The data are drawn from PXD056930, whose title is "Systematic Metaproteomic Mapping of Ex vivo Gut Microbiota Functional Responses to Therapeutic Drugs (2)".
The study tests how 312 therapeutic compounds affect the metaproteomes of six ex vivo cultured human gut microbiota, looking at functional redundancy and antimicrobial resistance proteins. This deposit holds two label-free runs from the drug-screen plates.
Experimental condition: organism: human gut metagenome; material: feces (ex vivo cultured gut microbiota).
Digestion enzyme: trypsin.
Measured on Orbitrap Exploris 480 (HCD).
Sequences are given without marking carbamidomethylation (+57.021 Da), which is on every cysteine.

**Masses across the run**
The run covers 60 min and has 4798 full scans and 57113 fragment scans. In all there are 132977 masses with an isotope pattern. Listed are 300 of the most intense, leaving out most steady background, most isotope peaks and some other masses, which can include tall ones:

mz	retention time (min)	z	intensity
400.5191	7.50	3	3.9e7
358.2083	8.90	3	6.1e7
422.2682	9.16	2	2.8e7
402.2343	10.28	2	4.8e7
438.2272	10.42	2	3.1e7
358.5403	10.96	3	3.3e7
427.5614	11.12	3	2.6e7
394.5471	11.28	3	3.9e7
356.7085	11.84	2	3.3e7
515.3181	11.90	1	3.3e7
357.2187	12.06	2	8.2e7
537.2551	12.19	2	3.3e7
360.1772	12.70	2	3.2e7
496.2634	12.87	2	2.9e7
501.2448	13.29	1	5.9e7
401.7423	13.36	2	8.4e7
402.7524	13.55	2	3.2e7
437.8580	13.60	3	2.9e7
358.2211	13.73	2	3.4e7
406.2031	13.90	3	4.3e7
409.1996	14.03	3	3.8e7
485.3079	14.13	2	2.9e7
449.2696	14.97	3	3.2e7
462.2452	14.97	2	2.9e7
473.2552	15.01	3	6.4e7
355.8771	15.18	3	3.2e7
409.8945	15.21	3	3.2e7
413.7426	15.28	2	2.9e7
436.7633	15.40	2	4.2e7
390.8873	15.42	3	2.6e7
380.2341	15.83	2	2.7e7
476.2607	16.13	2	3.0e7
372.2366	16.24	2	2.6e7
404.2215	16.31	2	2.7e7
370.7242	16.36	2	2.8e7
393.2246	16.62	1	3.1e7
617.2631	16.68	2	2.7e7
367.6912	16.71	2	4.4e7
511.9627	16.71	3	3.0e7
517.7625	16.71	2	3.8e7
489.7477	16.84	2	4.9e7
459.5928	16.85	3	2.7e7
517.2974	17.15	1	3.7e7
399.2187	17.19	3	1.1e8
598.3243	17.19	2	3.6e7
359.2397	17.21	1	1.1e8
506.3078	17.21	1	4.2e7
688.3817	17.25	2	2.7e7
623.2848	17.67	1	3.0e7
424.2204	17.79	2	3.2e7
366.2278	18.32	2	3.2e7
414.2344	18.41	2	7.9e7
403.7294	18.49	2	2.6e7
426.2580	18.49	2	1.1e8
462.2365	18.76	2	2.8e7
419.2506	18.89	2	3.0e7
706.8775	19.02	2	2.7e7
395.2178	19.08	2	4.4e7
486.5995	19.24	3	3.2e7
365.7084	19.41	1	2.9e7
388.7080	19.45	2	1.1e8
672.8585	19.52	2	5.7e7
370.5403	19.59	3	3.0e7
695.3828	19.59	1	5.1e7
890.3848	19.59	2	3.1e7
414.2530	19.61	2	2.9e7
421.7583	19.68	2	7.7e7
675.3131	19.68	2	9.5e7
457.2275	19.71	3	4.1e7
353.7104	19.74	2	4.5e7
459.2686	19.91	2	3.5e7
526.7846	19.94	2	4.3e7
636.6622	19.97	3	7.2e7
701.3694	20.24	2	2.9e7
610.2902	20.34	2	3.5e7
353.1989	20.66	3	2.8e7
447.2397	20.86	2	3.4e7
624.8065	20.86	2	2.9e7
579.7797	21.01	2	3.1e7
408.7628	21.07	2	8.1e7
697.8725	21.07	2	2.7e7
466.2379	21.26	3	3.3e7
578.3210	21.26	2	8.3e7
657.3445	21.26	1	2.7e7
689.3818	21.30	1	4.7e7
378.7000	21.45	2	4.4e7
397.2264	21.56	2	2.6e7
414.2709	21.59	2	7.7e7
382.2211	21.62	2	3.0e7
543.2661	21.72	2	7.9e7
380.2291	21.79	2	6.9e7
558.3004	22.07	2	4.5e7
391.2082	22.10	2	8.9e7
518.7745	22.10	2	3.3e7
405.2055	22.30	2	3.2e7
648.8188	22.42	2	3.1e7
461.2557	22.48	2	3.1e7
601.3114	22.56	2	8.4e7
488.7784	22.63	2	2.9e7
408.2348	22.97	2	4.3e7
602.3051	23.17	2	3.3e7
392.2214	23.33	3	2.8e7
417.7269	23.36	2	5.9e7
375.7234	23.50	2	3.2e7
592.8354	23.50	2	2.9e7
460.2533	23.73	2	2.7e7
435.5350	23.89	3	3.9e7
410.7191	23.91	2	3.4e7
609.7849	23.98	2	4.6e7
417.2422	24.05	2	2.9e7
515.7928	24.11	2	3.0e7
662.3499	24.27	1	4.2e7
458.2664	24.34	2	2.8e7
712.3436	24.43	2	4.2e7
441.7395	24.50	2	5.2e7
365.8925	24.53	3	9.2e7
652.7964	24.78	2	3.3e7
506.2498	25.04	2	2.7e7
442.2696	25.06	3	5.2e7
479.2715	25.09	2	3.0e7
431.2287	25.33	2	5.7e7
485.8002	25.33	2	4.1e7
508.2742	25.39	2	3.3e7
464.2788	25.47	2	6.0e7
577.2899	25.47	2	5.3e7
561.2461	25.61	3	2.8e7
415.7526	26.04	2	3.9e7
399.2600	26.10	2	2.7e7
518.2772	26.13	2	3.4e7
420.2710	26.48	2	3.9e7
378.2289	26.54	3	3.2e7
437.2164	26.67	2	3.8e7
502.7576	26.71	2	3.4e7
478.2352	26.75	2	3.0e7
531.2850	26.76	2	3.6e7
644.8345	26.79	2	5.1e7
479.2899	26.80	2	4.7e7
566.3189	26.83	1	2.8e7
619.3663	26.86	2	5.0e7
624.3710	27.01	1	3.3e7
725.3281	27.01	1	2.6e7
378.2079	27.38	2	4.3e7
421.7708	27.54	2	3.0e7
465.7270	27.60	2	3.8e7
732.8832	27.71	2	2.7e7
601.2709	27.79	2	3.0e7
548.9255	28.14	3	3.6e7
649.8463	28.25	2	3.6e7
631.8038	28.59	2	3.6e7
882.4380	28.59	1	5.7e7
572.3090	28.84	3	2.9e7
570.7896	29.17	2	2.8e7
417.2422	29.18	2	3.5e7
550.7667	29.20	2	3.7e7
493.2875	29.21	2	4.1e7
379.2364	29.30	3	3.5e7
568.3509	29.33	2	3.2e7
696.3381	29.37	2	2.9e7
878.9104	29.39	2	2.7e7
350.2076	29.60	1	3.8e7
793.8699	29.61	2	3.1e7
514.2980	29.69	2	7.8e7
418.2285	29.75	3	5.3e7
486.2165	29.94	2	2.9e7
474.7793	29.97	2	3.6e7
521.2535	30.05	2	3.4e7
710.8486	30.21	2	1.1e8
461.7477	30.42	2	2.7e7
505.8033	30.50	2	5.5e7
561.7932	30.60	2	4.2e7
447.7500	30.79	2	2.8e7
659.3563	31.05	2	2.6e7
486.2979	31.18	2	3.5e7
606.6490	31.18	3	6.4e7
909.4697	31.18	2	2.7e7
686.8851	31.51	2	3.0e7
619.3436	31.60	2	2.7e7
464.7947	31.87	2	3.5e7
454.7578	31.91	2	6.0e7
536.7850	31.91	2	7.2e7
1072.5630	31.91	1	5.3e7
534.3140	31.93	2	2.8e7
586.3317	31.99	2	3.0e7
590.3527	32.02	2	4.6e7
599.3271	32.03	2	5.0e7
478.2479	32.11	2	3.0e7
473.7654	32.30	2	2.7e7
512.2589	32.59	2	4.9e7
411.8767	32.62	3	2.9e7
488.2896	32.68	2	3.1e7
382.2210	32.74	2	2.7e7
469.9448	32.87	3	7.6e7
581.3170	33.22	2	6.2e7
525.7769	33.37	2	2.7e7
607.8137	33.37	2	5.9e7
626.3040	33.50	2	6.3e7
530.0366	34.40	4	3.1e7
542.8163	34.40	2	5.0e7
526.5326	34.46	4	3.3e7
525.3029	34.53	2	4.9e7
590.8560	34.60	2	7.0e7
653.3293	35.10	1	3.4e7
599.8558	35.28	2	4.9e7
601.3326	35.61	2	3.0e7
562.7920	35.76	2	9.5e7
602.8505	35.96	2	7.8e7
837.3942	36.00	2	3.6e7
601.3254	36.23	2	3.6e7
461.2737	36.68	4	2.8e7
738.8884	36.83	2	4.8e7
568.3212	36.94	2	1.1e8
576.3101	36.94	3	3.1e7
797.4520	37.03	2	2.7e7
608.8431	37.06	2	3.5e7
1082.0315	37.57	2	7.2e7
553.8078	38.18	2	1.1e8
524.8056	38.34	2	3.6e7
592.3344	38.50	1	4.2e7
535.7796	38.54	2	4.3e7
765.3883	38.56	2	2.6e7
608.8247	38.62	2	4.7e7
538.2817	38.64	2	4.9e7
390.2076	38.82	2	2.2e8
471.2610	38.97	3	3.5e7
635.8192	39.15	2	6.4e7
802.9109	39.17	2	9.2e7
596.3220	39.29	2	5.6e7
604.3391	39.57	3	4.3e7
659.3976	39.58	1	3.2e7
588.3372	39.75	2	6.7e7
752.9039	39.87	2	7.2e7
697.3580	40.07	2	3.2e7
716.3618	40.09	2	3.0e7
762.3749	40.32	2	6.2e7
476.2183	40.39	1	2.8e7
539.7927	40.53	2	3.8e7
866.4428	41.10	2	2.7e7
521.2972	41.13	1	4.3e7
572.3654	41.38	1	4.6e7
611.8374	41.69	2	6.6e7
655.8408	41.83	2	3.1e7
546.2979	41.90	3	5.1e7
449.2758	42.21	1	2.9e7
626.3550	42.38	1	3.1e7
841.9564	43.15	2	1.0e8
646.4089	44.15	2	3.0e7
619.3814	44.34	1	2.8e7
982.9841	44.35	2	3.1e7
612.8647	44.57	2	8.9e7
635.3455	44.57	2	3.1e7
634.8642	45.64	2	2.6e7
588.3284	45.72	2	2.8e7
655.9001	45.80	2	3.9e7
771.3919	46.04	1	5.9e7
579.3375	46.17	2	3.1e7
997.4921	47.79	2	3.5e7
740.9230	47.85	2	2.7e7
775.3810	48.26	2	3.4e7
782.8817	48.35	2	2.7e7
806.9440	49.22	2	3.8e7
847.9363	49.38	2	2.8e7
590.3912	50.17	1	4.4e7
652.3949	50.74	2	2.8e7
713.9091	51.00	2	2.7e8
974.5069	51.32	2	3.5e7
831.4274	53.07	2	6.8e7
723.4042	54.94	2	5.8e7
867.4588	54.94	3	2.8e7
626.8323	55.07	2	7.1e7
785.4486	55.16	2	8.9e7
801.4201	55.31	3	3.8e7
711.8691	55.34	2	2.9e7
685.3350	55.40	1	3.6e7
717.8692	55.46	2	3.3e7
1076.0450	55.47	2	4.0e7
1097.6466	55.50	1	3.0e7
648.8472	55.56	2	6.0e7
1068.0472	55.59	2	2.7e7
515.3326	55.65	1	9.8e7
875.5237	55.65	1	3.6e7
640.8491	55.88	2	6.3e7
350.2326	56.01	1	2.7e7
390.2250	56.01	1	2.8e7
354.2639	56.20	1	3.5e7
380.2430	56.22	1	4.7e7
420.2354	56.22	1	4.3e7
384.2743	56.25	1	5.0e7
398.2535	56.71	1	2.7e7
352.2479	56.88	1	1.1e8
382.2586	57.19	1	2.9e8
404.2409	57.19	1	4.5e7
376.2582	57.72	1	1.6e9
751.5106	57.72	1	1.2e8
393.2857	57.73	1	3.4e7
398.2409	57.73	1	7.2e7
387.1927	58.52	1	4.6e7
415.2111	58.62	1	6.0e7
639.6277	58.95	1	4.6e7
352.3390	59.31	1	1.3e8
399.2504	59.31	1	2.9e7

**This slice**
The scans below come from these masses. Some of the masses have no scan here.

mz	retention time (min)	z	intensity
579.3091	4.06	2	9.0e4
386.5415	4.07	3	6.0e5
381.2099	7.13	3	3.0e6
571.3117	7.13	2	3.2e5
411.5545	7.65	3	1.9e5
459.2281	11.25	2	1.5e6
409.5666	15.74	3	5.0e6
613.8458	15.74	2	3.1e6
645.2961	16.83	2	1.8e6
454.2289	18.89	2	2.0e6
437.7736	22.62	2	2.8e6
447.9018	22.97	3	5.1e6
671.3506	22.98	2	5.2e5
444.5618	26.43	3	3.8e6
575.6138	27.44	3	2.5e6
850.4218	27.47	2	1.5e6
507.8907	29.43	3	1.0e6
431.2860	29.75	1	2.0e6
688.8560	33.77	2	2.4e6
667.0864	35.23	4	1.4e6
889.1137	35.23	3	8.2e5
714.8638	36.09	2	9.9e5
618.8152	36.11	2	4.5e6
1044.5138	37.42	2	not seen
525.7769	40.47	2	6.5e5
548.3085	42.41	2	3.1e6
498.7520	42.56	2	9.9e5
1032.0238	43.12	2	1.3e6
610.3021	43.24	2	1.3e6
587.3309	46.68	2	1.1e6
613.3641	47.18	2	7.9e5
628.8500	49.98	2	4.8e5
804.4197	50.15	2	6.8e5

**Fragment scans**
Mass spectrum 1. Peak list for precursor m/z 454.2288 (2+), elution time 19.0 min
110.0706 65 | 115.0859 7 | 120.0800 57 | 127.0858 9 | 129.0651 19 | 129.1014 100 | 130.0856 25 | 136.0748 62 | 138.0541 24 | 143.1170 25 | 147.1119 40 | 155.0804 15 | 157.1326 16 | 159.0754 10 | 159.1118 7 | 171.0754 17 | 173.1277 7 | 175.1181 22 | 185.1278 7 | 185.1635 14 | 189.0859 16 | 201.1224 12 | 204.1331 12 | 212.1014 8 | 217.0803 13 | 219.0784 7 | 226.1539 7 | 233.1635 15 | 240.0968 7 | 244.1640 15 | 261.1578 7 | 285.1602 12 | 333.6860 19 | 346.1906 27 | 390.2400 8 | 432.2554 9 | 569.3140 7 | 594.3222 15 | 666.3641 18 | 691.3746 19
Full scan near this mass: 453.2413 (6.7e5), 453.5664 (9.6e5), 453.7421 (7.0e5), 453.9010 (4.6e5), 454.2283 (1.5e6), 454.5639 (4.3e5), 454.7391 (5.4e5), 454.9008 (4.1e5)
Potential peptides:
- TDPGFSVGK (99%)
Matched peaks: y1-H2O = 129.10 | immonium F = 120.08 | y1 = 147.11 | y7^2 = 346.19 | y1-NH3 = 130.09 | y7 = 691.37 | a2 = 189.09 | y6 = 594.32 | b2 = 217.08 | y2 = 204.13

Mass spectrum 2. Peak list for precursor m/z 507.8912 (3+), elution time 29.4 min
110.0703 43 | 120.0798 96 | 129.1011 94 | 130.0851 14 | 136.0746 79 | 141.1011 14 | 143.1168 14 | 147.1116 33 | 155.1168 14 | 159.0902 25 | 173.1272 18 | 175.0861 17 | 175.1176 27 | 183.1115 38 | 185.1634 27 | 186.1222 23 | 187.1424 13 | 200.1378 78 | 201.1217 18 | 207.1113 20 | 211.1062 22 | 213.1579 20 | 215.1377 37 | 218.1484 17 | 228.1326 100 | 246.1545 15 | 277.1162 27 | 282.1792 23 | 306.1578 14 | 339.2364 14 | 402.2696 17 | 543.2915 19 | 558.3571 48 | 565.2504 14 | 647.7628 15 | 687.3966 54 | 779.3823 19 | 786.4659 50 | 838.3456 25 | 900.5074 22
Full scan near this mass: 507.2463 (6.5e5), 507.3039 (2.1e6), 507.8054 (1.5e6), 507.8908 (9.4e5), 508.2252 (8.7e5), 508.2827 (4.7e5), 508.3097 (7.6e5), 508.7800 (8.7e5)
Potential peptides: no reliable match

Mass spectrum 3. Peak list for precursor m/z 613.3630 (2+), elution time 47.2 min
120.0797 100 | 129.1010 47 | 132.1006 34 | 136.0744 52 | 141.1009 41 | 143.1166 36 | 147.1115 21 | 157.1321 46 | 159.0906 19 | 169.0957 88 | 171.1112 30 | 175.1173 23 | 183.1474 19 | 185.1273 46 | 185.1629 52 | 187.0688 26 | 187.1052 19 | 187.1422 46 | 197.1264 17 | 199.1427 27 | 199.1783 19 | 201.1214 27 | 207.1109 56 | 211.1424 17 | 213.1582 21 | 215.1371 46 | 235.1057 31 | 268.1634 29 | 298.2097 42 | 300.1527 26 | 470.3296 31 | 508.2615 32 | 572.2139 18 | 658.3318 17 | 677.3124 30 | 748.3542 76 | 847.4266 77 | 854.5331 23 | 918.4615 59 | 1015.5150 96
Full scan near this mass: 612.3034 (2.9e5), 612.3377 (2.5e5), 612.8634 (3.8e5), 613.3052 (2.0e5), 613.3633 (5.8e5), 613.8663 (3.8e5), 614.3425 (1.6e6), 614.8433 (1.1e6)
Potential peptides:
- DALAAAIEPILK selected as M+1 (70%)
Matched peaks: y1-H2O = 129.10 | y4 = 470.33 | b2 = 187.07 | b3 = 300.15 | y8 = 854.53 | y1 = 147.11

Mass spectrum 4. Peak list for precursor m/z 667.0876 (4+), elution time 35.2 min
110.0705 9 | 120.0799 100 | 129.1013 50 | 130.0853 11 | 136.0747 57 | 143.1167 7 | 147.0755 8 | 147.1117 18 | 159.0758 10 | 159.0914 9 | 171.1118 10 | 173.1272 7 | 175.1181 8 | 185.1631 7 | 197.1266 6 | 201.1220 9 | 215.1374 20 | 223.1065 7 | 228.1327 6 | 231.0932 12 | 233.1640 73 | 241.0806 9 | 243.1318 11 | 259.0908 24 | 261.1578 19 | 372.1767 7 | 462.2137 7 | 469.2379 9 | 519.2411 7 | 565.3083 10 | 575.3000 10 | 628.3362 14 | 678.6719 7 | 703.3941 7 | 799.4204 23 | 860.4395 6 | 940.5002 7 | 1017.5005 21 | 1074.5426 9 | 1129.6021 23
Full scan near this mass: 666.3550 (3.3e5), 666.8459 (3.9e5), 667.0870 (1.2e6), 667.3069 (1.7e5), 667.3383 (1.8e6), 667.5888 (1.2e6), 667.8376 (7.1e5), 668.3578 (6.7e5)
Potential peptides:
- FIEEIGTYDPNKEPSEIKIDAEK (90%)
Matched peaks: immonium F = 120.08 | a2 = 233.16 | immonium Y = 136.07 | y1-H2O = 129.10 | int EE = 259.09 | y10 = 1129.60 | y14^2 = 799.42 | y18^2 = 1017.50 | int IE-CO = 215.14 | b2 = 261.16 | y1 = 147.11 | int IE = 243.13 | y1-NH3 = 130.09 | y10^2 = 565.31 | int IG = 171.11 | y5 = 575.30 | int GT = 159.08 | int PNKE = 469.24 | int EE-H2O = 241.08 | y18^3 = 678.67 | int IG-CO = 143.12 | y6 = 703.39 | b4 = 519.24 | int IEE = 372.18 | y4 = 462.21

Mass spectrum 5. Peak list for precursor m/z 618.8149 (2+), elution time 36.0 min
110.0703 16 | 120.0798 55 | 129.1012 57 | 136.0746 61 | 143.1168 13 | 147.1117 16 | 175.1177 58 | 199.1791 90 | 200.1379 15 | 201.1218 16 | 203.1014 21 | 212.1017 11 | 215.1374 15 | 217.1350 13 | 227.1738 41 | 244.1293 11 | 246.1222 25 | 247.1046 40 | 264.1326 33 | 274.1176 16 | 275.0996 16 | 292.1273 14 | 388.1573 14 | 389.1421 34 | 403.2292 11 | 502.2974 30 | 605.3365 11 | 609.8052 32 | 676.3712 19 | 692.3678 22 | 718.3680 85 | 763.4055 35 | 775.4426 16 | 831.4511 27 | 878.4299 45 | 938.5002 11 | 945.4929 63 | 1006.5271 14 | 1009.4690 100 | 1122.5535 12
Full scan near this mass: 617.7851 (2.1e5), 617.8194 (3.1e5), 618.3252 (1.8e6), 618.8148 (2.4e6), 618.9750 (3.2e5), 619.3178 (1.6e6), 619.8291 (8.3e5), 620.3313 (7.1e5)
Potential peptides:
- QYNITDLVDR (95%)
Matched peaks: y6 = 718.37 | y8 = 945.49 | immonium Y = 136.07 | y1 = 175.12 | b3-NH3 = 389.14 | a2 = 264.13 | parent-H2O^2 = 609.81 | y4 = 502.30 | y7 = 831.45 | b2-H2O = 274.12 | b2-NH3 = 275.10 | b3-H2O = 388.16 | b2 = 292.13

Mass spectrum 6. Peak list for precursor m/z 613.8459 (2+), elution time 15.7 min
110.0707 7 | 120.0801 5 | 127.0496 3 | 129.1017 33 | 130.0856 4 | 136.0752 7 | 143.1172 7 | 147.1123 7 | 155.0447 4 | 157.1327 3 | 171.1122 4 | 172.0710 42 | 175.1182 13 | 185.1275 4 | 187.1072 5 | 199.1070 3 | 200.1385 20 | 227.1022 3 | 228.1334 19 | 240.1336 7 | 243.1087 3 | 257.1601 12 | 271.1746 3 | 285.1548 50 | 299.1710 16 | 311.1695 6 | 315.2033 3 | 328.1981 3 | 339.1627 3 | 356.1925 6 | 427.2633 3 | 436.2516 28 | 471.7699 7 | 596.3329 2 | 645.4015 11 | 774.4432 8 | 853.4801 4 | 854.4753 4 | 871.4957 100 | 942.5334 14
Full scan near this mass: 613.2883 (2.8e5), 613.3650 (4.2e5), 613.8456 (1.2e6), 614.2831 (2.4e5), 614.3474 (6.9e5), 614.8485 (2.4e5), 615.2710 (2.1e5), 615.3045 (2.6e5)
Potential peptides: unknown

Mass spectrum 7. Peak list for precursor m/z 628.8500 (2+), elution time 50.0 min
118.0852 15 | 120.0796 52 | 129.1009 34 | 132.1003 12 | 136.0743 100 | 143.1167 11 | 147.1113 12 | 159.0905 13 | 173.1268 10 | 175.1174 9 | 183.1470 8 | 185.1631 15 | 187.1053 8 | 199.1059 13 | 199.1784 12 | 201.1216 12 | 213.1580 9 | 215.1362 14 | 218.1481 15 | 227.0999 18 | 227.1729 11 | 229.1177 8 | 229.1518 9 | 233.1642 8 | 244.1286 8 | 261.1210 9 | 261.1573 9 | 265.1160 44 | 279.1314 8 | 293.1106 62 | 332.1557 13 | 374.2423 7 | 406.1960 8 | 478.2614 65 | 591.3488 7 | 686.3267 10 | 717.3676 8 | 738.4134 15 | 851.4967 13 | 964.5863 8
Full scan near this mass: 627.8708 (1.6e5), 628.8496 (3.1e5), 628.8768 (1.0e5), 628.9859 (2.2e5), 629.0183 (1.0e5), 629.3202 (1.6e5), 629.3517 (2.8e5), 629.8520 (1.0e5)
Potential peptides:
- YEILFIPYAK (99%)
Matched peaks: immonium Y = 136.07 | y4 = 478.26 | b2 = 293.11 | immonium F = 120.08 | a2 = 265.12 | y1-H2O = 129.10 | y6 = 738.41 | y2 = 218.15 | int PYA = 332.16 | y7 = 851.50 | y1 = 147.11 | int IL-CO = 199.18 | y2-NH3 = 201.12 | int IL = 227.17 | int PY = 261.12 | int LF = 261.16 | b3 = 406.20 | y8 = 964.59 | int LF-CO = 233.16 | y5 = 591.35 | int ILF = 374.24

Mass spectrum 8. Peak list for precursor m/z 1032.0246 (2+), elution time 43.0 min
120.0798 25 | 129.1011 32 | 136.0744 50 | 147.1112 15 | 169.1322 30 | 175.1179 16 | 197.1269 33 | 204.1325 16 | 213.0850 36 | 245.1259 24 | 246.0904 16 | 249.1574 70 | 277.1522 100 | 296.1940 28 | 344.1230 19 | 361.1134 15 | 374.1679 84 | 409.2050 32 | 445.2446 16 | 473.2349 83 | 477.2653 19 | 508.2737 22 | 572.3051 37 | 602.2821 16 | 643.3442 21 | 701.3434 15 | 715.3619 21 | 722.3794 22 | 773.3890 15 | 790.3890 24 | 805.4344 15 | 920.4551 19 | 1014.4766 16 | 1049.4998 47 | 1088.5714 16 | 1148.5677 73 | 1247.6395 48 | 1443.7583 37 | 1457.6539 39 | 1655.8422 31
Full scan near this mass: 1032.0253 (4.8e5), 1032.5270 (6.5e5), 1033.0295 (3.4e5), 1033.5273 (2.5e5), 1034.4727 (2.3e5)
Potential peptides:
- LYMPDPVVVEDQSITTAGK (99%)
Matched peaks: b2 = 277.15 | y11 = 1148.57 | a2 = 249.16 | immonium Y = 136.07 | y12 = 1247.64 | y10 = 1049.50 | y14 = 1443.76 | int PD = 213.09 | int PV = 197.13 | y1-H2O = 129.10 | int PDPV = 409.21 | y16 = 1655.84 | int PV-CO = 169.13 | int PVV = 296.19 | y14^2 = 722.38 | int PDPVV = 508.27 | int MPD = 344.12 | y9 = 920.46 | y5 = 477.27 | y2 = 204.13 | y1 = 147.11 | y8 = 805.43

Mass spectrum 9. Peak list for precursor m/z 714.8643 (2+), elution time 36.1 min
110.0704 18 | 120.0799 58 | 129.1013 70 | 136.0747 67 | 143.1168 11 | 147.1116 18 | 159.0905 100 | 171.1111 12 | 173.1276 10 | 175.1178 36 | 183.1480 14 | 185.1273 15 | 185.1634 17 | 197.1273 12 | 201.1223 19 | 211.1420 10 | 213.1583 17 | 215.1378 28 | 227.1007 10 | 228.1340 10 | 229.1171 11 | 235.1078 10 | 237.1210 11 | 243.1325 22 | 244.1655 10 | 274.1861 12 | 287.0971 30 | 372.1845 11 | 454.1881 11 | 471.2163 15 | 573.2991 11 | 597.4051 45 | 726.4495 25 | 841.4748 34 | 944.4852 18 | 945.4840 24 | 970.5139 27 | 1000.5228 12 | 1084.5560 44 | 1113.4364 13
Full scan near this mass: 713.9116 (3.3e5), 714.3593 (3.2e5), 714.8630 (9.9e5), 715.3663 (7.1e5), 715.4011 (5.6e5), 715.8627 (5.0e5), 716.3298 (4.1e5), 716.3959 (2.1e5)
Potential peptides:
- GTWNEDEPILVR (99%)
Matched peaks: immonium W = 159.09 | y5 = 597.41 | y9 = 1084.56 | y1 = 175.12 | y7 = 841.47 | y8 = 970.51 | y6 = 726.45 | y2 = 274.19

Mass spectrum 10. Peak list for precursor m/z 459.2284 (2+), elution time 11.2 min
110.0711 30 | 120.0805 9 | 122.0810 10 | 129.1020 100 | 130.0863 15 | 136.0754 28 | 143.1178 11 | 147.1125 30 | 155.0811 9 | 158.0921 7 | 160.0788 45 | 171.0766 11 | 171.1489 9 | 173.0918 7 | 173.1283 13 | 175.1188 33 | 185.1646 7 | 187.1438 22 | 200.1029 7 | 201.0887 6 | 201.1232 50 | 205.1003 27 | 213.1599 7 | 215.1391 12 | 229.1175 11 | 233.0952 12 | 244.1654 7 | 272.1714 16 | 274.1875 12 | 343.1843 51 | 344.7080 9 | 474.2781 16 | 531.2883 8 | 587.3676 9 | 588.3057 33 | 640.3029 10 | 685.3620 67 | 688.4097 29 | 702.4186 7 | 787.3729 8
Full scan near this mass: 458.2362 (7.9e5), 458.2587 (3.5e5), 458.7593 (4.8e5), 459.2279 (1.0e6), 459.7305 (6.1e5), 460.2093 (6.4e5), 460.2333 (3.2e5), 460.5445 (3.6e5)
Potential peptides:
- MTPGQEVR (99%)
Matched peaks: y6 = 685.36 | y6^2 = 343.18 | y5 = 588.31 | y1 = 175.12 | a2 = 205.10 | y2 = 274.19 | b2 = 233.10 | y4 = 531.29 | y1-NH3 = 158.09

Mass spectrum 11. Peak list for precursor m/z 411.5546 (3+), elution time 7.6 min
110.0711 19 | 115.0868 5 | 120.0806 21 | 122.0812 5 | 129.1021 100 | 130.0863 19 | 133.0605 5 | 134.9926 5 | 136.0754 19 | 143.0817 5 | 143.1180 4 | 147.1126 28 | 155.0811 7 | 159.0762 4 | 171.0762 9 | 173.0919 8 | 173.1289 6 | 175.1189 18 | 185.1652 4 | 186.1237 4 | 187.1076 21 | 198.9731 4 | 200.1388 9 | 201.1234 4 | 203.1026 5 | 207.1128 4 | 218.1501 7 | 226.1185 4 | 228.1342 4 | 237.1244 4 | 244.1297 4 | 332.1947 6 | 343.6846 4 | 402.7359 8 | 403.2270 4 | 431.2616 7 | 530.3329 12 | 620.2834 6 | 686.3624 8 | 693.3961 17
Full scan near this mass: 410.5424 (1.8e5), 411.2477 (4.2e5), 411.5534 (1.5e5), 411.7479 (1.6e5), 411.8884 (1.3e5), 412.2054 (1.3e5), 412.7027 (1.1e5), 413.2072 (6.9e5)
Potential peptides: unassigned

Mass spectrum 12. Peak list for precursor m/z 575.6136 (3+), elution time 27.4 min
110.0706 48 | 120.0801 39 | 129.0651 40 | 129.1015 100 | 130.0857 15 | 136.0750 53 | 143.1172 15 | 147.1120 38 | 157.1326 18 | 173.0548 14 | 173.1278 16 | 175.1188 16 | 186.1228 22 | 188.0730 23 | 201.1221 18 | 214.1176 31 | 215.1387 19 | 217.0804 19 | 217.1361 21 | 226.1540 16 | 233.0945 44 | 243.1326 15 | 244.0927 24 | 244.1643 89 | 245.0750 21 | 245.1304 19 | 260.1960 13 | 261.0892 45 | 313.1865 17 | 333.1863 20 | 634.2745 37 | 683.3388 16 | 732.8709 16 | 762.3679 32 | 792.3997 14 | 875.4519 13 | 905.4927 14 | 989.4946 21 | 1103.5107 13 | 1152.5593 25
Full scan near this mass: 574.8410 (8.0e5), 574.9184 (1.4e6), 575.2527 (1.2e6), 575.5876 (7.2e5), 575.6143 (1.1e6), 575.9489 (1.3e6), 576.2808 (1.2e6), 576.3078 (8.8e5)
Potential peptides:
- MEVNVYNIKGEDTGR (99%)
Matched peaks: immonium Y = 136.08 | b2 = 261.09 | a2 = 233.09 | y6 = 634.27 | y7 = 762.37 | y10 = 1152.56 | y9 = 989.49 | y3 = 333.19 | int VNV = 313.19 | y13^2 = 732.87 | y12^2 = 683.34 | y1 = 175.12 | y8 = 875.45

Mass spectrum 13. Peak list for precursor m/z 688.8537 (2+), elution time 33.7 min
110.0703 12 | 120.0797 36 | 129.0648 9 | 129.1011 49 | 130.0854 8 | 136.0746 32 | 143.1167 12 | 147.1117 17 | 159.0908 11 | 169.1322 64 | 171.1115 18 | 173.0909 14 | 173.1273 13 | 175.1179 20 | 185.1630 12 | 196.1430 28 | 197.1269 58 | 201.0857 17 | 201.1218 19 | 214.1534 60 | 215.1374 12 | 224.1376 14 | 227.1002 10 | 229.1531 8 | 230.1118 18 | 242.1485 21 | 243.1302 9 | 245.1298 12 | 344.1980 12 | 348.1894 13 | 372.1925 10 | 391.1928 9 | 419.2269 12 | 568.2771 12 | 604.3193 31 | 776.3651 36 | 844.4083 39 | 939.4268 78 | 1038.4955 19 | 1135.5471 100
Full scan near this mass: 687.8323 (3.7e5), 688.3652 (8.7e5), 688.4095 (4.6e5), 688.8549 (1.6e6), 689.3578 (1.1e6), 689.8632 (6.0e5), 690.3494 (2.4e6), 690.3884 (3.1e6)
Potential peptides:
- QLPVYGDGMQIR (98%)
Matched peaks: y10 = 1135.55 | y8 = 939.43 | int PV-CO = 169.13 | a2 = 214.15 | int PV = 197.13 | y7 = 776.37 | immonium Y = 136.07 | y5 = 604.32 | b2 = 242.15 | y1 = 175.12 | y9 = 1038.50 | b2-H2O = 224.14 | y10^2 = 568.28

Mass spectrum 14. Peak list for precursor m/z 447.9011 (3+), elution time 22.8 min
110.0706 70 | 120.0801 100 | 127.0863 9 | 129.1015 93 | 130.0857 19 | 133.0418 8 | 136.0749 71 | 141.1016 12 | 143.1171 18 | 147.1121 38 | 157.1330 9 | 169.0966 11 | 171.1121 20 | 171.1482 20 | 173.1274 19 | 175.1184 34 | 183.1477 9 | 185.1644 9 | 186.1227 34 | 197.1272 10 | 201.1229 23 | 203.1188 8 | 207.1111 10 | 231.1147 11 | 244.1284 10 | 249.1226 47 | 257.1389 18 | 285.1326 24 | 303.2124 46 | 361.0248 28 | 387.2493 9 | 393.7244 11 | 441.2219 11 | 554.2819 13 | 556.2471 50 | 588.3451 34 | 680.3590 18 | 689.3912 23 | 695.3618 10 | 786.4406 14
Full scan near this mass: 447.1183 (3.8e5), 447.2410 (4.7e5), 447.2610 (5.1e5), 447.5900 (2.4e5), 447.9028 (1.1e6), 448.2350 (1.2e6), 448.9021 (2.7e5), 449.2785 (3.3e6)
Potential peptides:
- HFGVDPTGLDKR (99%)
Matched peaks: immonium F = 120.08 | immonium H = 110.07 | b5 = 556.25 | y2 = 303.21 | y1 = 175.12 | y5 = 588.35 | b2 = 285.13 | y6 = 689.39 | int GL = 171.11 | a2 = 257.14 | int GL-CO = 143.12 | y7 = 786.44 | y7^2 = 393.72 | b4 = 441.22 | int DK = 244.13

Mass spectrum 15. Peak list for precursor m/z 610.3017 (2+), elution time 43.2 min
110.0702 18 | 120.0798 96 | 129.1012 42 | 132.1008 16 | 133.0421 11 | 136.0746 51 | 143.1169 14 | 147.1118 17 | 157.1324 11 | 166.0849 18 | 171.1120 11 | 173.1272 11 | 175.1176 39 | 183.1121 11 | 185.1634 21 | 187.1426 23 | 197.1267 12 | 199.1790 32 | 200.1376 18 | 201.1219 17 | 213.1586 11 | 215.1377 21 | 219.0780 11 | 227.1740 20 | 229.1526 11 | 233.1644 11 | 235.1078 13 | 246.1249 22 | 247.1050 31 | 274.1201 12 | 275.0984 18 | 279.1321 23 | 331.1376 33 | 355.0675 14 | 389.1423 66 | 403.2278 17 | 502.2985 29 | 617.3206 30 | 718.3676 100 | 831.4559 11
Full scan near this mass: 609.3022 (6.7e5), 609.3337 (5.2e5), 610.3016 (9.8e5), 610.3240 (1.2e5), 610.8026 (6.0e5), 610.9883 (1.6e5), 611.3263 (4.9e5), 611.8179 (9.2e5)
Against scan 5, the neutral mass is about 17.03 Da lighter. Recurring here: scan 5's y1, y4, y6 and y7. Moved by the same mass: scan 5's b2 to 275.10.
Potential peptides:
- [Gln->pyro-Glu]-QYNITDLVDR (95%)
Matched peaks: y6 = 718.37 | b3 = 389.14 | immonium Y = 136.07 | y1 = 175.12 | a2 = 247.11 | y5 = 617.32 | y4 = 502.30 | b2 = 275.10 | y7 = 831.46

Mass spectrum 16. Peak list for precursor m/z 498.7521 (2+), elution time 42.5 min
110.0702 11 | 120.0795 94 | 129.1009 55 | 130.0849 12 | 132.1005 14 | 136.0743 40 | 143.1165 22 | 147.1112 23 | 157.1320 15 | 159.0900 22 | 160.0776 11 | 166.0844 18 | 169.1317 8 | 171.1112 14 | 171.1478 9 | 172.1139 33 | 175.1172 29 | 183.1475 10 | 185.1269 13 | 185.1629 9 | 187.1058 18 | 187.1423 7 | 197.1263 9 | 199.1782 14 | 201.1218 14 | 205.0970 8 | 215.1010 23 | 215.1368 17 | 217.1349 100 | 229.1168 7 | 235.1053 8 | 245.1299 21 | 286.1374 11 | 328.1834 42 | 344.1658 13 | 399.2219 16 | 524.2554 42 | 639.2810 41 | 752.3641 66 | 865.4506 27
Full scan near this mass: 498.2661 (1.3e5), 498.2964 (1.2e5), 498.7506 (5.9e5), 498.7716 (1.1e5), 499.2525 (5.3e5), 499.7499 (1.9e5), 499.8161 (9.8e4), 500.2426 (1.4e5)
Potential peptides:
- MLIDYWR (99%)
Matched peaks: a2 = 217.13 | y5 = 752.36 | y3 = 524.26 | y4 = 639.28 | immonium Y = 136.07 | y1 = 175.12 | y6 = 865.45 | immonium W = 159.09 | b2 = 245.13 | int ID-CO = 201.12 | y2-NH3 = 344.17 | int ID = 229.12

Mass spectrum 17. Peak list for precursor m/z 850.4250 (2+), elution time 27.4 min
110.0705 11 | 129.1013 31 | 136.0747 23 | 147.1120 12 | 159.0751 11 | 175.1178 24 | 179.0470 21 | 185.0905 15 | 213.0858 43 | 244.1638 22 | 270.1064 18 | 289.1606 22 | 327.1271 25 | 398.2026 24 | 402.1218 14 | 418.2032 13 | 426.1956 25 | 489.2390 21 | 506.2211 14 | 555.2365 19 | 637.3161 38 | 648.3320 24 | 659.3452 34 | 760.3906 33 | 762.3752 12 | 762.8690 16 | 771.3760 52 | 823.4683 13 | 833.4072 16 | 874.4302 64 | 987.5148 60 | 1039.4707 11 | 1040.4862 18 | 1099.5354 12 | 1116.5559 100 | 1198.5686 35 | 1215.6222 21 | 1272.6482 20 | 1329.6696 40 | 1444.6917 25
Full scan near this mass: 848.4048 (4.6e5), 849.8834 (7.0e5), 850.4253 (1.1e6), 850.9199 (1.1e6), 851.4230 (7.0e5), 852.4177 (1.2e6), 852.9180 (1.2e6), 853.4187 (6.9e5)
Potential peptides:
- ASPDGGVELNTGLAENR (90%)
Matched peaks: y10 = 1116.56 | y8 = 874.43 | y9 = 987.51 | y15^2 = 771.38 | int PD = 213.09 | y13 = 1329.67 | y6 = 659.35 | y7 = 760.39 | y14 = 1444.69 | int PDGGV = 426.20 | int PDGG = 327.13 | y1 = 175.12 | y2 = 289.16 | y4 = 489.24 | y11 = 1215.62 | y12 = 1272.65 | int PDGGVE = 555.24 | int PDG = 270.11 | y15-NH3^2 = 762.87 | int SP = 185.09 | y3 = 418.20 | y15-H2O^2 = 762.38 | y10-NH3 = 1099.54 | b2 = 159.08

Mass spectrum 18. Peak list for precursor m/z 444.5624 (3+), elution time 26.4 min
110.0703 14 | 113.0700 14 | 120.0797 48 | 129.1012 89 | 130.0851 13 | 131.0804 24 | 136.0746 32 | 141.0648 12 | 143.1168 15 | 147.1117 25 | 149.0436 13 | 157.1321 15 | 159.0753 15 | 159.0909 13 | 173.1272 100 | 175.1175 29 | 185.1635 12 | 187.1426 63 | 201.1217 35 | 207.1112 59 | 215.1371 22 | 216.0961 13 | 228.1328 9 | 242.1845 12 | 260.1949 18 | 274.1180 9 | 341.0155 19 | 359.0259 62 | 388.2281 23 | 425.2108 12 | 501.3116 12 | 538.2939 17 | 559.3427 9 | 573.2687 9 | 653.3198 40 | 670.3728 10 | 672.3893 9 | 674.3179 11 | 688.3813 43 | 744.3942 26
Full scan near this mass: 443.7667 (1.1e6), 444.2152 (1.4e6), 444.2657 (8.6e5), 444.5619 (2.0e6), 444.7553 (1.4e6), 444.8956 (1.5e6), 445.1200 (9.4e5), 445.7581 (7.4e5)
Potential peptides:
- GTDWKNEINVR (99%)
Matched peaks: y1 = 175.12 | y6 = 744.39 | a2 = 131.08 | y3 = 388.23 | b2 = 159.08 | immonium W = 159.09 | y4 = 501.31 | b2-H2O = 141.06

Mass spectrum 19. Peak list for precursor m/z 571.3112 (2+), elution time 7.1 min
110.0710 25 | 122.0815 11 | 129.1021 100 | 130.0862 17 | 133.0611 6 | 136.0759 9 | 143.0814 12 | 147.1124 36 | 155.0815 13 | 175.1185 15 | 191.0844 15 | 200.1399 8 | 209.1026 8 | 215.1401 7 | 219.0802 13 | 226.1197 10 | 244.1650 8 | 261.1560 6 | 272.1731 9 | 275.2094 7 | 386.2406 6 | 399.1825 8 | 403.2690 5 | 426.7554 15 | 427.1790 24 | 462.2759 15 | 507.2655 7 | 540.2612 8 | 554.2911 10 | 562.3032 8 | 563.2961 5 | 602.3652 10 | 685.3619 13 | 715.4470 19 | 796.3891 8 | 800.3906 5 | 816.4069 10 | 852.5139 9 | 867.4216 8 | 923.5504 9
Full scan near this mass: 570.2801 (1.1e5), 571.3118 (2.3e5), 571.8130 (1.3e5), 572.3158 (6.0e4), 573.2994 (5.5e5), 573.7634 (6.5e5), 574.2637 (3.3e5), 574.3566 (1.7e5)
Potential peptides:
- SMAHIQAGAKK (99%)
Matched peaks: y1-H2O = 129.10 | y1 = 147.11 | immonium H = 110.07 | b4 = 427.18 | y7 = 715.45 | y1-NH3 = 130.09 | y9^2 = 462.28 | a2 = 191.08 | y8^2 = 426.76 | b2 = 219.08 | y6 = 602.37 | y9 = 923.55 | y8 = 852.51 | parent-H2O^2 = 562.30 | int AH = 209.10 | b5 = 540.26 | a4 = 399.18 | b9 = 867.42 | b8 = 796.39 | int AK = 200.14 | y2 = 275.21 | y4-NH3 = 386.24 | y4 = 403.27

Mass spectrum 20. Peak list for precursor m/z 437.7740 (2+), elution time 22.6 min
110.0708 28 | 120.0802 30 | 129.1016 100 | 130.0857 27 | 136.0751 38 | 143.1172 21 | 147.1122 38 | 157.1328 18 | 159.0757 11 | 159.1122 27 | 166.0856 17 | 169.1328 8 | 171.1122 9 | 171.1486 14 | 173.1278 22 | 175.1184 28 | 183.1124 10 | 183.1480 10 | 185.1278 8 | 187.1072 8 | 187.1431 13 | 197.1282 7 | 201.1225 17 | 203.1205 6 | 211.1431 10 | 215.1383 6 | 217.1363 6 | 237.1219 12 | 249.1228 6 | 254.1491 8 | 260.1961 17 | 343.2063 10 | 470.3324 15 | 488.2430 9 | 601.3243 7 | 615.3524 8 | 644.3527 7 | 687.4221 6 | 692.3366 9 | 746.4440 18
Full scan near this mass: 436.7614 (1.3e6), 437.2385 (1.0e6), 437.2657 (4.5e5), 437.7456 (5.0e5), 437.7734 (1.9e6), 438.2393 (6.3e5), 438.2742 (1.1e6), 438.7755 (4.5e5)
Potential peptides:
- KFEPILK (95%)
Matched peaks: y1-H2O = 129.10 | y1 = 147.11 | immonium F = 120.08 | y1-NH3 = 130.09 | y6 = 746.44 | y2 = 260.20 | y4 = 470.33 | b5 = 615.35

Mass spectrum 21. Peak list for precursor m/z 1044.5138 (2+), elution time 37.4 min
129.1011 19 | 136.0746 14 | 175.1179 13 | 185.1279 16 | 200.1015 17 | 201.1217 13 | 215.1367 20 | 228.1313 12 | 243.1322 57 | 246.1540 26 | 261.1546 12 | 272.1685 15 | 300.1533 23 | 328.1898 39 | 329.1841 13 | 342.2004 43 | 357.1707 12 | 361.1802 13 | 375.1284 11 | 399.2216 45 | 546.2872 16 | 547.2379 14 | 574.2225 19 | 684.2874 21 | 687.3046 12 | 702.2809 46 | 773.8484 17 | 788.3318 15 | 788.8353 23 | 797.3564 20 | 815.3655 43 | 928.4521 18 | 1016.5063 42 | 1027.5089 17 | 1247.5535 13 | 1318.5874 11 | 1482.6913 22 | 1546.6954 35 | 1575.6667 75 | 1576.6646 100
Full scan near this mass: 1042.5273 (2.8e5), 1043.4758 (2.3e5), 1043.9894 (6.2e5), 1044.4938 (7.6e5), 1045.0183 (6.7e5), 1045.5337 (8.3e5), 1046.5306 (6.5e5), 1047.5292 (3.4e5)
Potential peptides:
- LEVVTPEENM[Oxidation]GDVIGDLNK (90%)
Matched peaks: b2 = 243.13 | y15-H2O^2 = 815.37 | b3 = 342.20 | y14 = 1546.70 | y14-CH4SO = 1482.69 | a2 = 215.14 | y1-H2O = 129.10 | y14^2 = 773.85 | y5 = 546.29 | y2 = 261.15
Another precursor seems to contribute: VDIALPCATQNELDADDAR, charge 2, m/z 1043.99; its peaks: y1 = 175.12 | y2 = 246.15 | y3 = 361.18 | b4 = 399.22 | y12 = 1318.59 | y14 = 1575.67

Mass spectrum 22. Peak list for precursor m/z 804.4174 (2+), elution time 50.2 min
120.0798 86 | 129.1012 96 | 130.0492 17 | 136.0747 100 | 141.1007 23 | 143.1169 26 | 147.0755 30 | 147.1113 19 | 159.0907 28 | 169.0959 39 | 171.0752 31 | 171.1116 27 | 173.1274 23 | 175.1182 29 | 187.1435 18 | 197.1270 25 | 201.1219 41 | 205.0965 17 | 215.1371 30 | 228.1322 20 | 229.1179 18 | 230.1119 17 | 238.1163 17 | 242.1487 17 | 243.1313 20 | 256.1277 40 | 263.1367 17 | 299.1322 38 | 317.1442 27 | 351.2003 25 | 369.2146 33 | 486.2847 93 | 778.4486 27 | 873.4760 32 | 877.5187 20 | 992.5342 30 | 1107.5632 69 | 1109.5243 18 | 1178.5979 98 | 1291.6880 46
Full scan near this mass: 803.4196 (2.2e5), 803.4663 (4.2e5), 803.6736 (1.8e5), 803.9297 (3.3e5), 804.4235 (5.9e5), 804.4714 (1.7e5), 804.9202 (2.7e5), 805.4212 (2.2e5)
Potential peptides:
- STQLADDVYEVVLR (99%)
Matched peaks: immonium Y = 136.07 | y10 = 1178.60 | y9 = 1107.56 | y11 = 1291.69 | b3-H2O = 299.13 | b2-H2O = 171.08 | y8 = 992.53 | y1 = 175.12 | y6 = 778.45 | b3 = 317.14 | y7 = 877.52

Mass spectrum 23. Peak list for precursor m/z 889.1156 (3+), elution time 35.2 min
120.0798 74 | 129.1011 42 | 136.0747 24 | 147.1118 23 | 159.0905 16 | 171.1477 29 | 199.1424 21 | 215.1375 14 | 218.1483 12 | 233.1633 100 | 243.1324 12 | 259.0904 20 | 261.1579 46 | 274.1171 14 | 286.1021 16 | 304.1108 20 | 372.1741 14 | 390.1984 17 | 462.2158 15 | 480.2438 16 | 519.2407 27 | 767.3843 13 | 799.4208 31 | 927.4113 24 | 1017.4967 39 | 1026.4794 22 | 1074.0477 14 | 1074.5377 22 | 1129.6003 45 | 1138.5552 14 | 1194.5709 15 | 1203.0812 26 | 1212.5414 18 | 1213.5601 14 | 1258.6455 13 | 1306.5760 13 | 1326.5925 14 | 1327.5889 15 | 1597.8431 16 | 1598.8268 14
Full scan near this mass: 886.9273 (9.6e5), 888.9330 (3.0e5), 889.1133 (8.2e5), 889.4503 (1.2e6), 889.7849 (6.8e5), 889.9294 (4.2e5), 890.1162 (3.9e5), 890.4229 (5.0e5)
The same neutral mass as scan 4, in a different charge state and at about the same time. Recurring here: that scan's b2, b4, y1, y4, y10, y14^2 and y18^2.
Potential peptides:
- FIEEIGTYDPNKEPSEIKIDAEK (90%)
Matched peaks: a2 = 233.16 | immonium F = 120.08 | b2 = 261.16 | y10 = 1129.60 | y1-H2O = 129.10 | y18^2 = 1017.50 | y14^2 = 799.42 | b4 = 519.24 | y21^2 = 1203.08 | immonium Y = 136.07 | y1 = 147.11 | int EE = 259.09 | b3 = 390.20 | y14 = 1597.84 | y4 = 462.22 | y21-NH3^2 = 1194.57 | y19^2 = 1074.05 | int IE-CO = 215.14 | y20^2 = 1138.56 | int IEE = 372.17 | y11 = 1258.65 | int IE = 243.13

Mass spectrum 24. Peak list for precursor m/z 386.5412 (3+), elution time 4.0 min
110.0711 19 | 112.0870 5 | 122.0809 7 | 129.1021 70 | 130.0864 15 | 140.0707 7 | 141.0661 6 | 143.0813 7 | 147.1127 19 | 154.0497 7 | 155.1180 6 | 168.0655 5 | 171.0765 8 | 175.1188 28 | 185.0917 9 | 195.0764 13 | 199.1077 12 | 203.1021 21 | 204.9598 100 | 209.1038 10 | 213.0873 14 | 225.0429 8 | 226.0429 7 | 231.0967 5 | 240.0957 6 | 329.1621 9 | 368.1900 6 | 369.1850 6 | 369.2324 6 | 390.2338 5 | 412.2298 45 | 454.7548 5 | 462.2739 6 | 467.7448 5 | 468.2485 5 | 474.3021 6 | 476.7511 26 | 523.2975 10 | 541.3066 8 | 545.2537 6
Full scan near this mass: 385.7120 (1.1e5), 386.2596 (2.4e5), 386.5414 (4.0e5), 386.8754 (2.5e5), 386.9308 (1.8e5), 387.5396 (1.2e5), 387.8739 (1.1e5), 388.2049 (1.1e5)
Potential peptides:
- SM[Oxidation]AHIQAGAKK (90%)
Matched peaks: y1-H2O = 129.10 | immonium H = 110.07 | y1 = 147.11 | y1-NH3 = 130.09 | b4-H2O^2 = 213.09 | b2-CH4SO = 171.08 | y9^2 = 462.27 | y5 = 474.30

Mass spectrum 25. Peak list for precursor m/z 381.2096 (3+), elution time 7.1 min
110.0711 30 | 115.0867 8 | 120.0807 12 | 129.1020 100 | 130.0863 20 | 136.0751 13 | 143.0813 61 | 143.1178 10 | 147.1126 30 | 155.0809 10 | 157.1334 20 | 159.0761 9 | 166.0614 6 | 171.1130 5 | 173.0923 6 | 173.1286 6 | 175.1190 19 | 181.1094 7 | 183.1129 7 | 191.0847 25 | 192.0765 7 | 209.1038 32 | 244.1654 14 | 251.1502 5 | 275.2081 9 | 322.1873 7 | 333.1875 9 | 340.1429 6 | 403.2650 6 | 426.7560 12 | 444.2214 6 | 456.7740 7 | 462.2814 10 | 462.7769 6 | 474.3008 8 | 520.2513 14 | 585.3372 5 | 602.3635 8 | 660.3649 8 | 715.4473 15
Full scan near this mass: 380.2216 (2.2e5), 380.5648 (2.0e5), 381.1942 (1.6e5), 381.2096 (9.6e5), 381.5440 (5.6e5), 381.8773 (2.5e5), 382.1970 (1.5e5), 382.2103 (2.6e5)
Same neutral mass as scan 19, at another charge and at about the same time. Shared peaks include scan 19's y1, y2, y4, y6, y7 and y8^2.
Potential peptides:
- SMAHIQAGAKK (99%)
Matched peaks: y1-H2O = 129.10 | y1 = 147.11 | immonium H = 110.07 | a2 = 191.08 | y1-NH3 = 130.09 | y7 = 715.45 | y8^2 = 426.76 | y2 = 275.21 | y5 = 474.30 | y6 = 602.36 | int AHI = 322.19 | y4 = 403.27 | int MAH = 340.14 | y6-NH3 = 585.34

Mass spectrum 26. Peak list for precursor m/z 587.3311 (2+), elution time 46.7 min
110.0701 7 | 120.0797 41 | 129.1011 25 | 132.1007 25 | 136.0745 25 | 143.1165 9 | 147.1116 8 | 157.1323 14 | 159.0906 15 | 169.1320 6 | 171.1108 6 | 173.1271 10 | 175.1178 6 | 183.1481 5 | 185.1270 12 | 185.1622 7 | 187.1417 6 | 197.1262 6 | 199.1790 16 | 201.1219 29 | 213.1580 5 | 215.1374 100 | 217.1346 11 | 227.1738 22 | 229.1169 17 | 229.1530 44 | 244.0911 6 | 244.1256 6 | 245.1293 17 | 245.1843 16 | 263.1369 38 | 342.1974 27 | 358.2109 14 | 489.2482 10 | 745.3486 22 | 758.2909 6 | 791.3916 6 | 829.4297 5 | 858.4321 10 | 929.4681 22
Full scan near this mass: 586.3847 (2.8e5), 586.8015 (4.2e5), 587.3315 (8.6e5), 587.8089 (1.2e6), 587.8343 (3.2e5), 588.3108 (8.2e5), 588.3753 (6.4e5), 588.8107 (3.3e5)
Potential peptides:
- KEMLQDIAIL (85%)
Matched peaks: y1 = 132.10 | b6 = 745.35 | b8 = 929.47 | y2-H2O = 227.17 | y2 = 245.18 | b7 = 858.43

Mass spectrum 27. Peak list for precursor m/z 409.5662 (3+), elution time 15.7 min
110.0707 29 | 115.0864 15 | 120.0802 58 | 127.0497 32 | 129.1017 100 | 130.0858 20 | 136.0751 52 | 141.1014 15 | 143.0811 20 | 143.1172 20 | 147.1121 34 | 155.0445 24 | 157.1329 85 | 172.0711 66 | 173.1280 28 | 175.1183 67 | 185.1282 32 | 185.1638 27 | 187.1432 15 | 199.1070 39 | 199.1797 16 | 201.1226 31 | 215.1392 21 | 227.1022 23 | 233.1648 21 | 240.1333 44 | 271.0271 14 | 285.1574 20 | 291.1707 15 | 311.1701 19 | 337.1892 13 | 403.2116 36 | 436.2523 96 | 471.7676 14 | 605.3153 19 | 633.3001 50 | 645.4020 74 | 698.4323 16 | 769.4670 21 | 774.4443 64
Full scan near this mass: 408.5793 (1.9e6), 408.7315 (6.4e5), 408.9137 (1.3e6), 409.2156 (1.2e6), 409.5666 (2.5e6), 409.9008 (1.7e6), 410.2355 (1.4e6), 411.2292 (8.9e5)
Potential peptides: none found

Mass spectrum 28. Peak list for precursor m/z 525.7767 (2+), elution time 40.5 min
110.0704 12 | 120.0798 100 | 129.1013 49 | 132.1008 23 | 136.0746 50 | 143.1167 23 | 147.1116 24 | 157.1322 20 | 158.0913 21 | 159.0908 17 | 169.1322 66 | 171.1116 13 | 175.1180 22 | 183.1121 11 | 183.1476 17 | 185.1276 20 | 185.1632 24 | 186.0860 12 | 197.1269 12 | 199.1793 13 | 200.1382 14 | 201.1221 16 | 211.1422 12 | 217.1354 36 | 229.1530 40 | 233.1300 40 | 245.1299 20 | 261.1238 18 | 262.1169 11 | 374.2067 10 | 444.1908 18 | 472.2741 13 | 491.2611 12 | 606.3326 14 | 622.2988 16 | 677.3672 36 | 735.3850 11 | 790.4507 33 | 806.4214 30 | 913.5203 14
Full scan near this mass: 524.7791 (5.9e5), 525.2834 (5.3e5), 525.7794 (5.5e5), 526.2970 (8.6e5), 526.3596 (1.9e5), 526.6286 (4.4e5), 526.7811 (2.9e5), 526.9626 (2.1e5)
Potential peptides:
- LMALMGMGVK (99%)
Matched peaks: y1-H2O = 129.10 | y2-NH3 = 229.15 | a2 = 217.14 | y8 = 806.42 | y1 = 147.11 | b2 = 245.13 | y6 = 622.30 | y5 = 491.26 | y7 = 735.39

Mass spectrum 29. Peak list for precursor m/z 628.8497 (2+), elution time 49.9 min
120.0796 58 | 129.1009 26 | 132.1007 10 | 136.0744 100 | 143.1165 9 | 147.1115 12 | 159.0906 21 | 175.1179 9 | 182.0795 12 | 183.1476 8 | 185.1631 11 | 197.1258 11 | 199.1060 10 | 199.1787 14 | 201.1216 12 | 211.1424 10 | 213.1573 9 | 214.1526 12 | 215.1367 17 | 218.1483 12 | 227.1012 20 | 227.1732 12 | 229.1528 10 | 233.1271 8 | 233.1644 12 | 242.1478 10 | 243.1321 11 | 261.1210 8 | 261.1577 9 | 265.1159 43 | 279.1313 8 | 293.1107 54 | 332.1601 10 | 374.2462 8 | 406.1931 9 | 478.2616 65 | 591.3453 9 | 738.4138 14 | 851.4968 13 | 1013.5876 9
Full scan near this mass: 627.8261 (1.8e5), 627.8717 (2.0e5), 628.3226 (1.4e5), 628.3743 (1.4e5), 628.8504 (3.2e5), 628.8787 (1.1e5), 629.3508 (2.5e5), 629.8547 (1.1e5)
The same precursor as scan 7 and at about the same time. Shared peaks include that scan's b2, b3, y1, y2, y4, y5, y6 and y7.
Potential peptides:
- YEILFIPYAK (99%)
Matched peaks: immonium Y = 136.07 | y4 = 478.26 | immonium F = 120.08 | b2 = 293.11 | a2 = 265.12 | y1-H2O = 129.10 | int EI-CO = 215.14 | y6 = 738.41 | int IL-CO = 199.18 | y7 = 851.50 | int LF-CO = 233.16 | y1 = 147.11 | y2 = 218.15 | int IL = 227.17 | y2-NH3 = 201.12 | int EI = 243.13 | int IP = 211.14 | int PYA = 332.16 | y5 = 591.35 | int LF = 261.16 | b3 = 406.19 | int PY-CO = 233.13 | int IP-CO = 183.15 | int PY = 261.12

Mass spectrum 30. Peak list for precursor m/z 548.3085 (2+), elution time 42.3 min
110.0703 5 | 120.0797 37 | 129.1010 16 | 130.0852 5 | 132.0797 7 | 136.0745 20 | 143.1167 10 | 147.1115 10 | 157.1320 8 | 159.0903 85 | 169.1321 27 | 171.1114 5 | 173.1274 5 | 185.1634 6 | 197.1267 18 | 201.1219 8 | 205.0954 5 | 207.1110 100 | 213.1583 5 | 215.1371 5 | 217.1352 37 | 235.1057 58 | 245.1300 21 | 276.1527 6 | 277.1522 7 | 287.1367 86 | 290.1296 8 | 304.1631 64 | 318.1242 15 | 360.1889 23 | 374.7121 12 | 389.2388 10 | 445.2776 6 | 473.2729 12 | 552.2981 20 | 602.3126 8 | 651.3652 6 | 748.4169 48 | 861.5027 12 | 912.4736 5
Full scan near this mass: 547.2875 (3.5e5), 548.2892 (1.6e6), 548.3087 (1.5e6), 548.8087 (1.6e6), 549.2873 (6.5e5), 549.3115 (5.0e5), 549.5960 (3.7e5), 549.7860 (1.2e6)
Potential peptides:
- SFLPVYLEK (99%)
Matched peaks: a2 = 207.11 | b2 = 235.11 | y6 = 748.42 | immonium F = 120.08 | int PV-CO = 169.13 | int PVY = 360.19 | y4 = 552.30 | immonium Y = 136.07 | int PV = 197.13 | y1-H2O = 129.10 | y6^2 = 374.71 | y7 = 861.50 | int LPVY = 473.27 | y1 = 147.11 | y3 = 389.24 | int PVYLE = 602.31 | int YL = 277.15 | y2 = 276.15 | y5 = 651.37 | y1-NH3 = 130.09

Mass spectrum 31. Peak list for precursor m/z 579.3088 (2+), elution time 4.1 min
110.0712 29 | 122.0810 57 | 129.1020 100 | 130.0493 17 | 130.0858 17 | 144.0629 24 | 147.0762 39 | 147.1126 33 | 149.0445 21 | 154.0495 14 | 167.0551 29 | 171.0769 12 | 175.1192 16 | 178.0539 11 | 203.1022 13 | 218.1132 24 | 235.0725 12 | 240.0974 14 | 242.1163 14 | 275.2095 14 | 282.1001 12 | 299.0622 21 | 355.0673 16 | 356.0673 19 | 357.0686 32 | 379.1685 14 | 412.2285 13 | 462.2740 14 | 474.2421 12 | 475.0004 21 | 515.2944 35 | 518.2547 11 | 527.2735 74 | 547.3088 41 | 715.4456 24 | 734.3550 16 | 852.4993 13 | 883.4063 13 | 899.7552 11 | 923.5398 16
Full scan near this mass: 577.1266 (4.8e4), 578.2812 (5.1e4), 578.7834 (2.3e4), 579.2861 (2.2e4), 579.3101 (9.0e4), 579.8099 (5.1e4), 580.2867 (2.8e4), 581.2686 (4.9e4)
Against scan 19, the neutral mass is about 16.00 Da heavier. Shared peaks include that scan's y1, y2, y7, y8, y9 and y9^2. Shifted by that mass: scan 19's b2 to 235.07, b9 to 883.41.
Potential peptides:
- SM[Oxidation]AHIQAGAKK (99%)
Matched peaks: y1-H2O = 129.10 | y10-NH3^2 = 527.27 | parent-CH4SO^2 = 547.31 | y1 = 147.11 | immonium H = 110.07 | y7 = 715.45 | y1-NH3 = 130.09 | y9 = 923.54 | y9^2 = 462.27 | b4-CH4SO = 379.17 | y2 = 275.21 | y8 = 852.50 | b9 = 883.41 | b2 = 235.07 | b2-CH4SO = 171.08

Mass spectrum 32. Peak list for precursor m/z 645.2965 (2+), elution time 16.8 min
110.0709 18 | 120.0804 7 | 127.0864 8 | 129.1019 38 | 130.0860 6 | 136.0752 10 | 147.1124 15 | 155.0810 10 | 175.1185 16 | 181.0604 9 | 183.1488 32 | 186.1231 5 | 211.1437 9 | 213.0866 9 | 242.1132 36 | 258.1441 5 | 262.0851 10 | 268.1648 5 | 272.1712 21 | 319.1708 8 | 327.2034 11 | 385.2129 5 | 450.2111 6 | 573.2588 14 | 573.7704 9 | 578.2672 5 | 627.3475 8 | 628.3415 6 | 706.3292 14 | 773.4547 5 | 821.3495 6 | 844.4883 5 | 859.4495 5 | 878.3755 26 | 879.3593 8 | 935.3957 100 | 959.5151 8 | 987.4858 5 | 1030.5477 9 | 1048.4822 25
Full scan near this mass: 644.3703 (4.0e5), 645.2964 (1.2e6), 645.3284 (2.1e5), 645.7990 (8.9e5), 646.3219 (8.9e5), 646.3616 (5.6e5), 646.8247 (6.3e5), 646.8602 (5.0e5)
Potential peptides:
- SGPLGGDQQMGSR (99%)
Matched peaks: y9 = 935.40 | b3 = 242.11 | int PL-CO = 183.15 | y8 = 878.38 | y10 = 1048.48 | y1 = 175.12 | y6 = 706.33 | int GP = 155.08 | int PL = 211.14 | y3 = 319.17 | int GP-CO = 127.09 | y7 = 821.35 | y4 = 450.21 | y5 = 578.27 | int GPL = 268.16

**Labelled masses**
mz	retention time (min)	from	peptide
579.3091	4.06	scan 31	SM[Oxidation]AHIQAGAKK
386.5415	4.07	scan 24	SM[Oxidation]AHIQAGAKK
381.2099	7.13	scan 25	SMAHIQAGAKK
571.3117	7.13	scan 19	SMAHIQAGAKK
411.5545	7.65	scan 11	unlabelled
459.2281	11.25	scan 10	MTPGQEVR
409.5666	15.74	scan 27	unlabelled
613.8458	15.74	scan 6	unlabelled
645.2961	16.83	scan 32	SGPLGGDQQMGSR
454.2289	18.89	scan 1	TDPGFSVGK
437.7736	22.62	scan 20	KFEPILK
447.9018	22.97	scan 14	HFGVDPTGLDKR
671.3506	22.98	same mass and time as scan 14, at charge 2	HFGVDPTGLDKR
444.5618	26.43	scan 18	GTDWKNEINVR
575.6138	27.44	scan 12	MEVNVYNIKGEDTGR
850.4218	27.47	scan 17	ASPDGGVELNTGLAENR
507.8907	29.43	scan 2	unlabelled
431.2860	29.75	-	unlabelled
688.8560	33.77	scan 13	QLPVYGDGMQIR
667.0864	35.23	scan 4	FIEEIGTYDPNKEPSEIKIDAEK
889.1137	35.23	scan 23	FIEEIGTYDPNKEPSEIKIDAEK
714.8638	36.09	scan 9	GTWNEDEPILVR
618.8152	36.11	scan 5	QYNITDLVDR
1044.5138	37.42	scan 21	LEVVTPEENM[Oxidation]GDVIGDLNK
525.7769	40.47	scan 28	LMALMGMGVK
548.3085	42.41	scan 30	SFLPVYLEK
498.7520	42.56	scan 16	MLIDYWR
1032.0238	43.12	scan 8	LYMPDPVVVEDQSITTAGK
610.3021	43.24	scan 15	[Gln->pyro-Glu]-QYNITDLVDR
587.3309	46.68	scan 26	KEMLQDIAIL
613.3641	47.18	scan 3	DALAAAIEPILK selected as M+1 (uncertain)
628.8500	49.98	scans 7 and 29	YEILFIPYAK
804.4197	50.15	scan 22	STQLADDVYEVVLR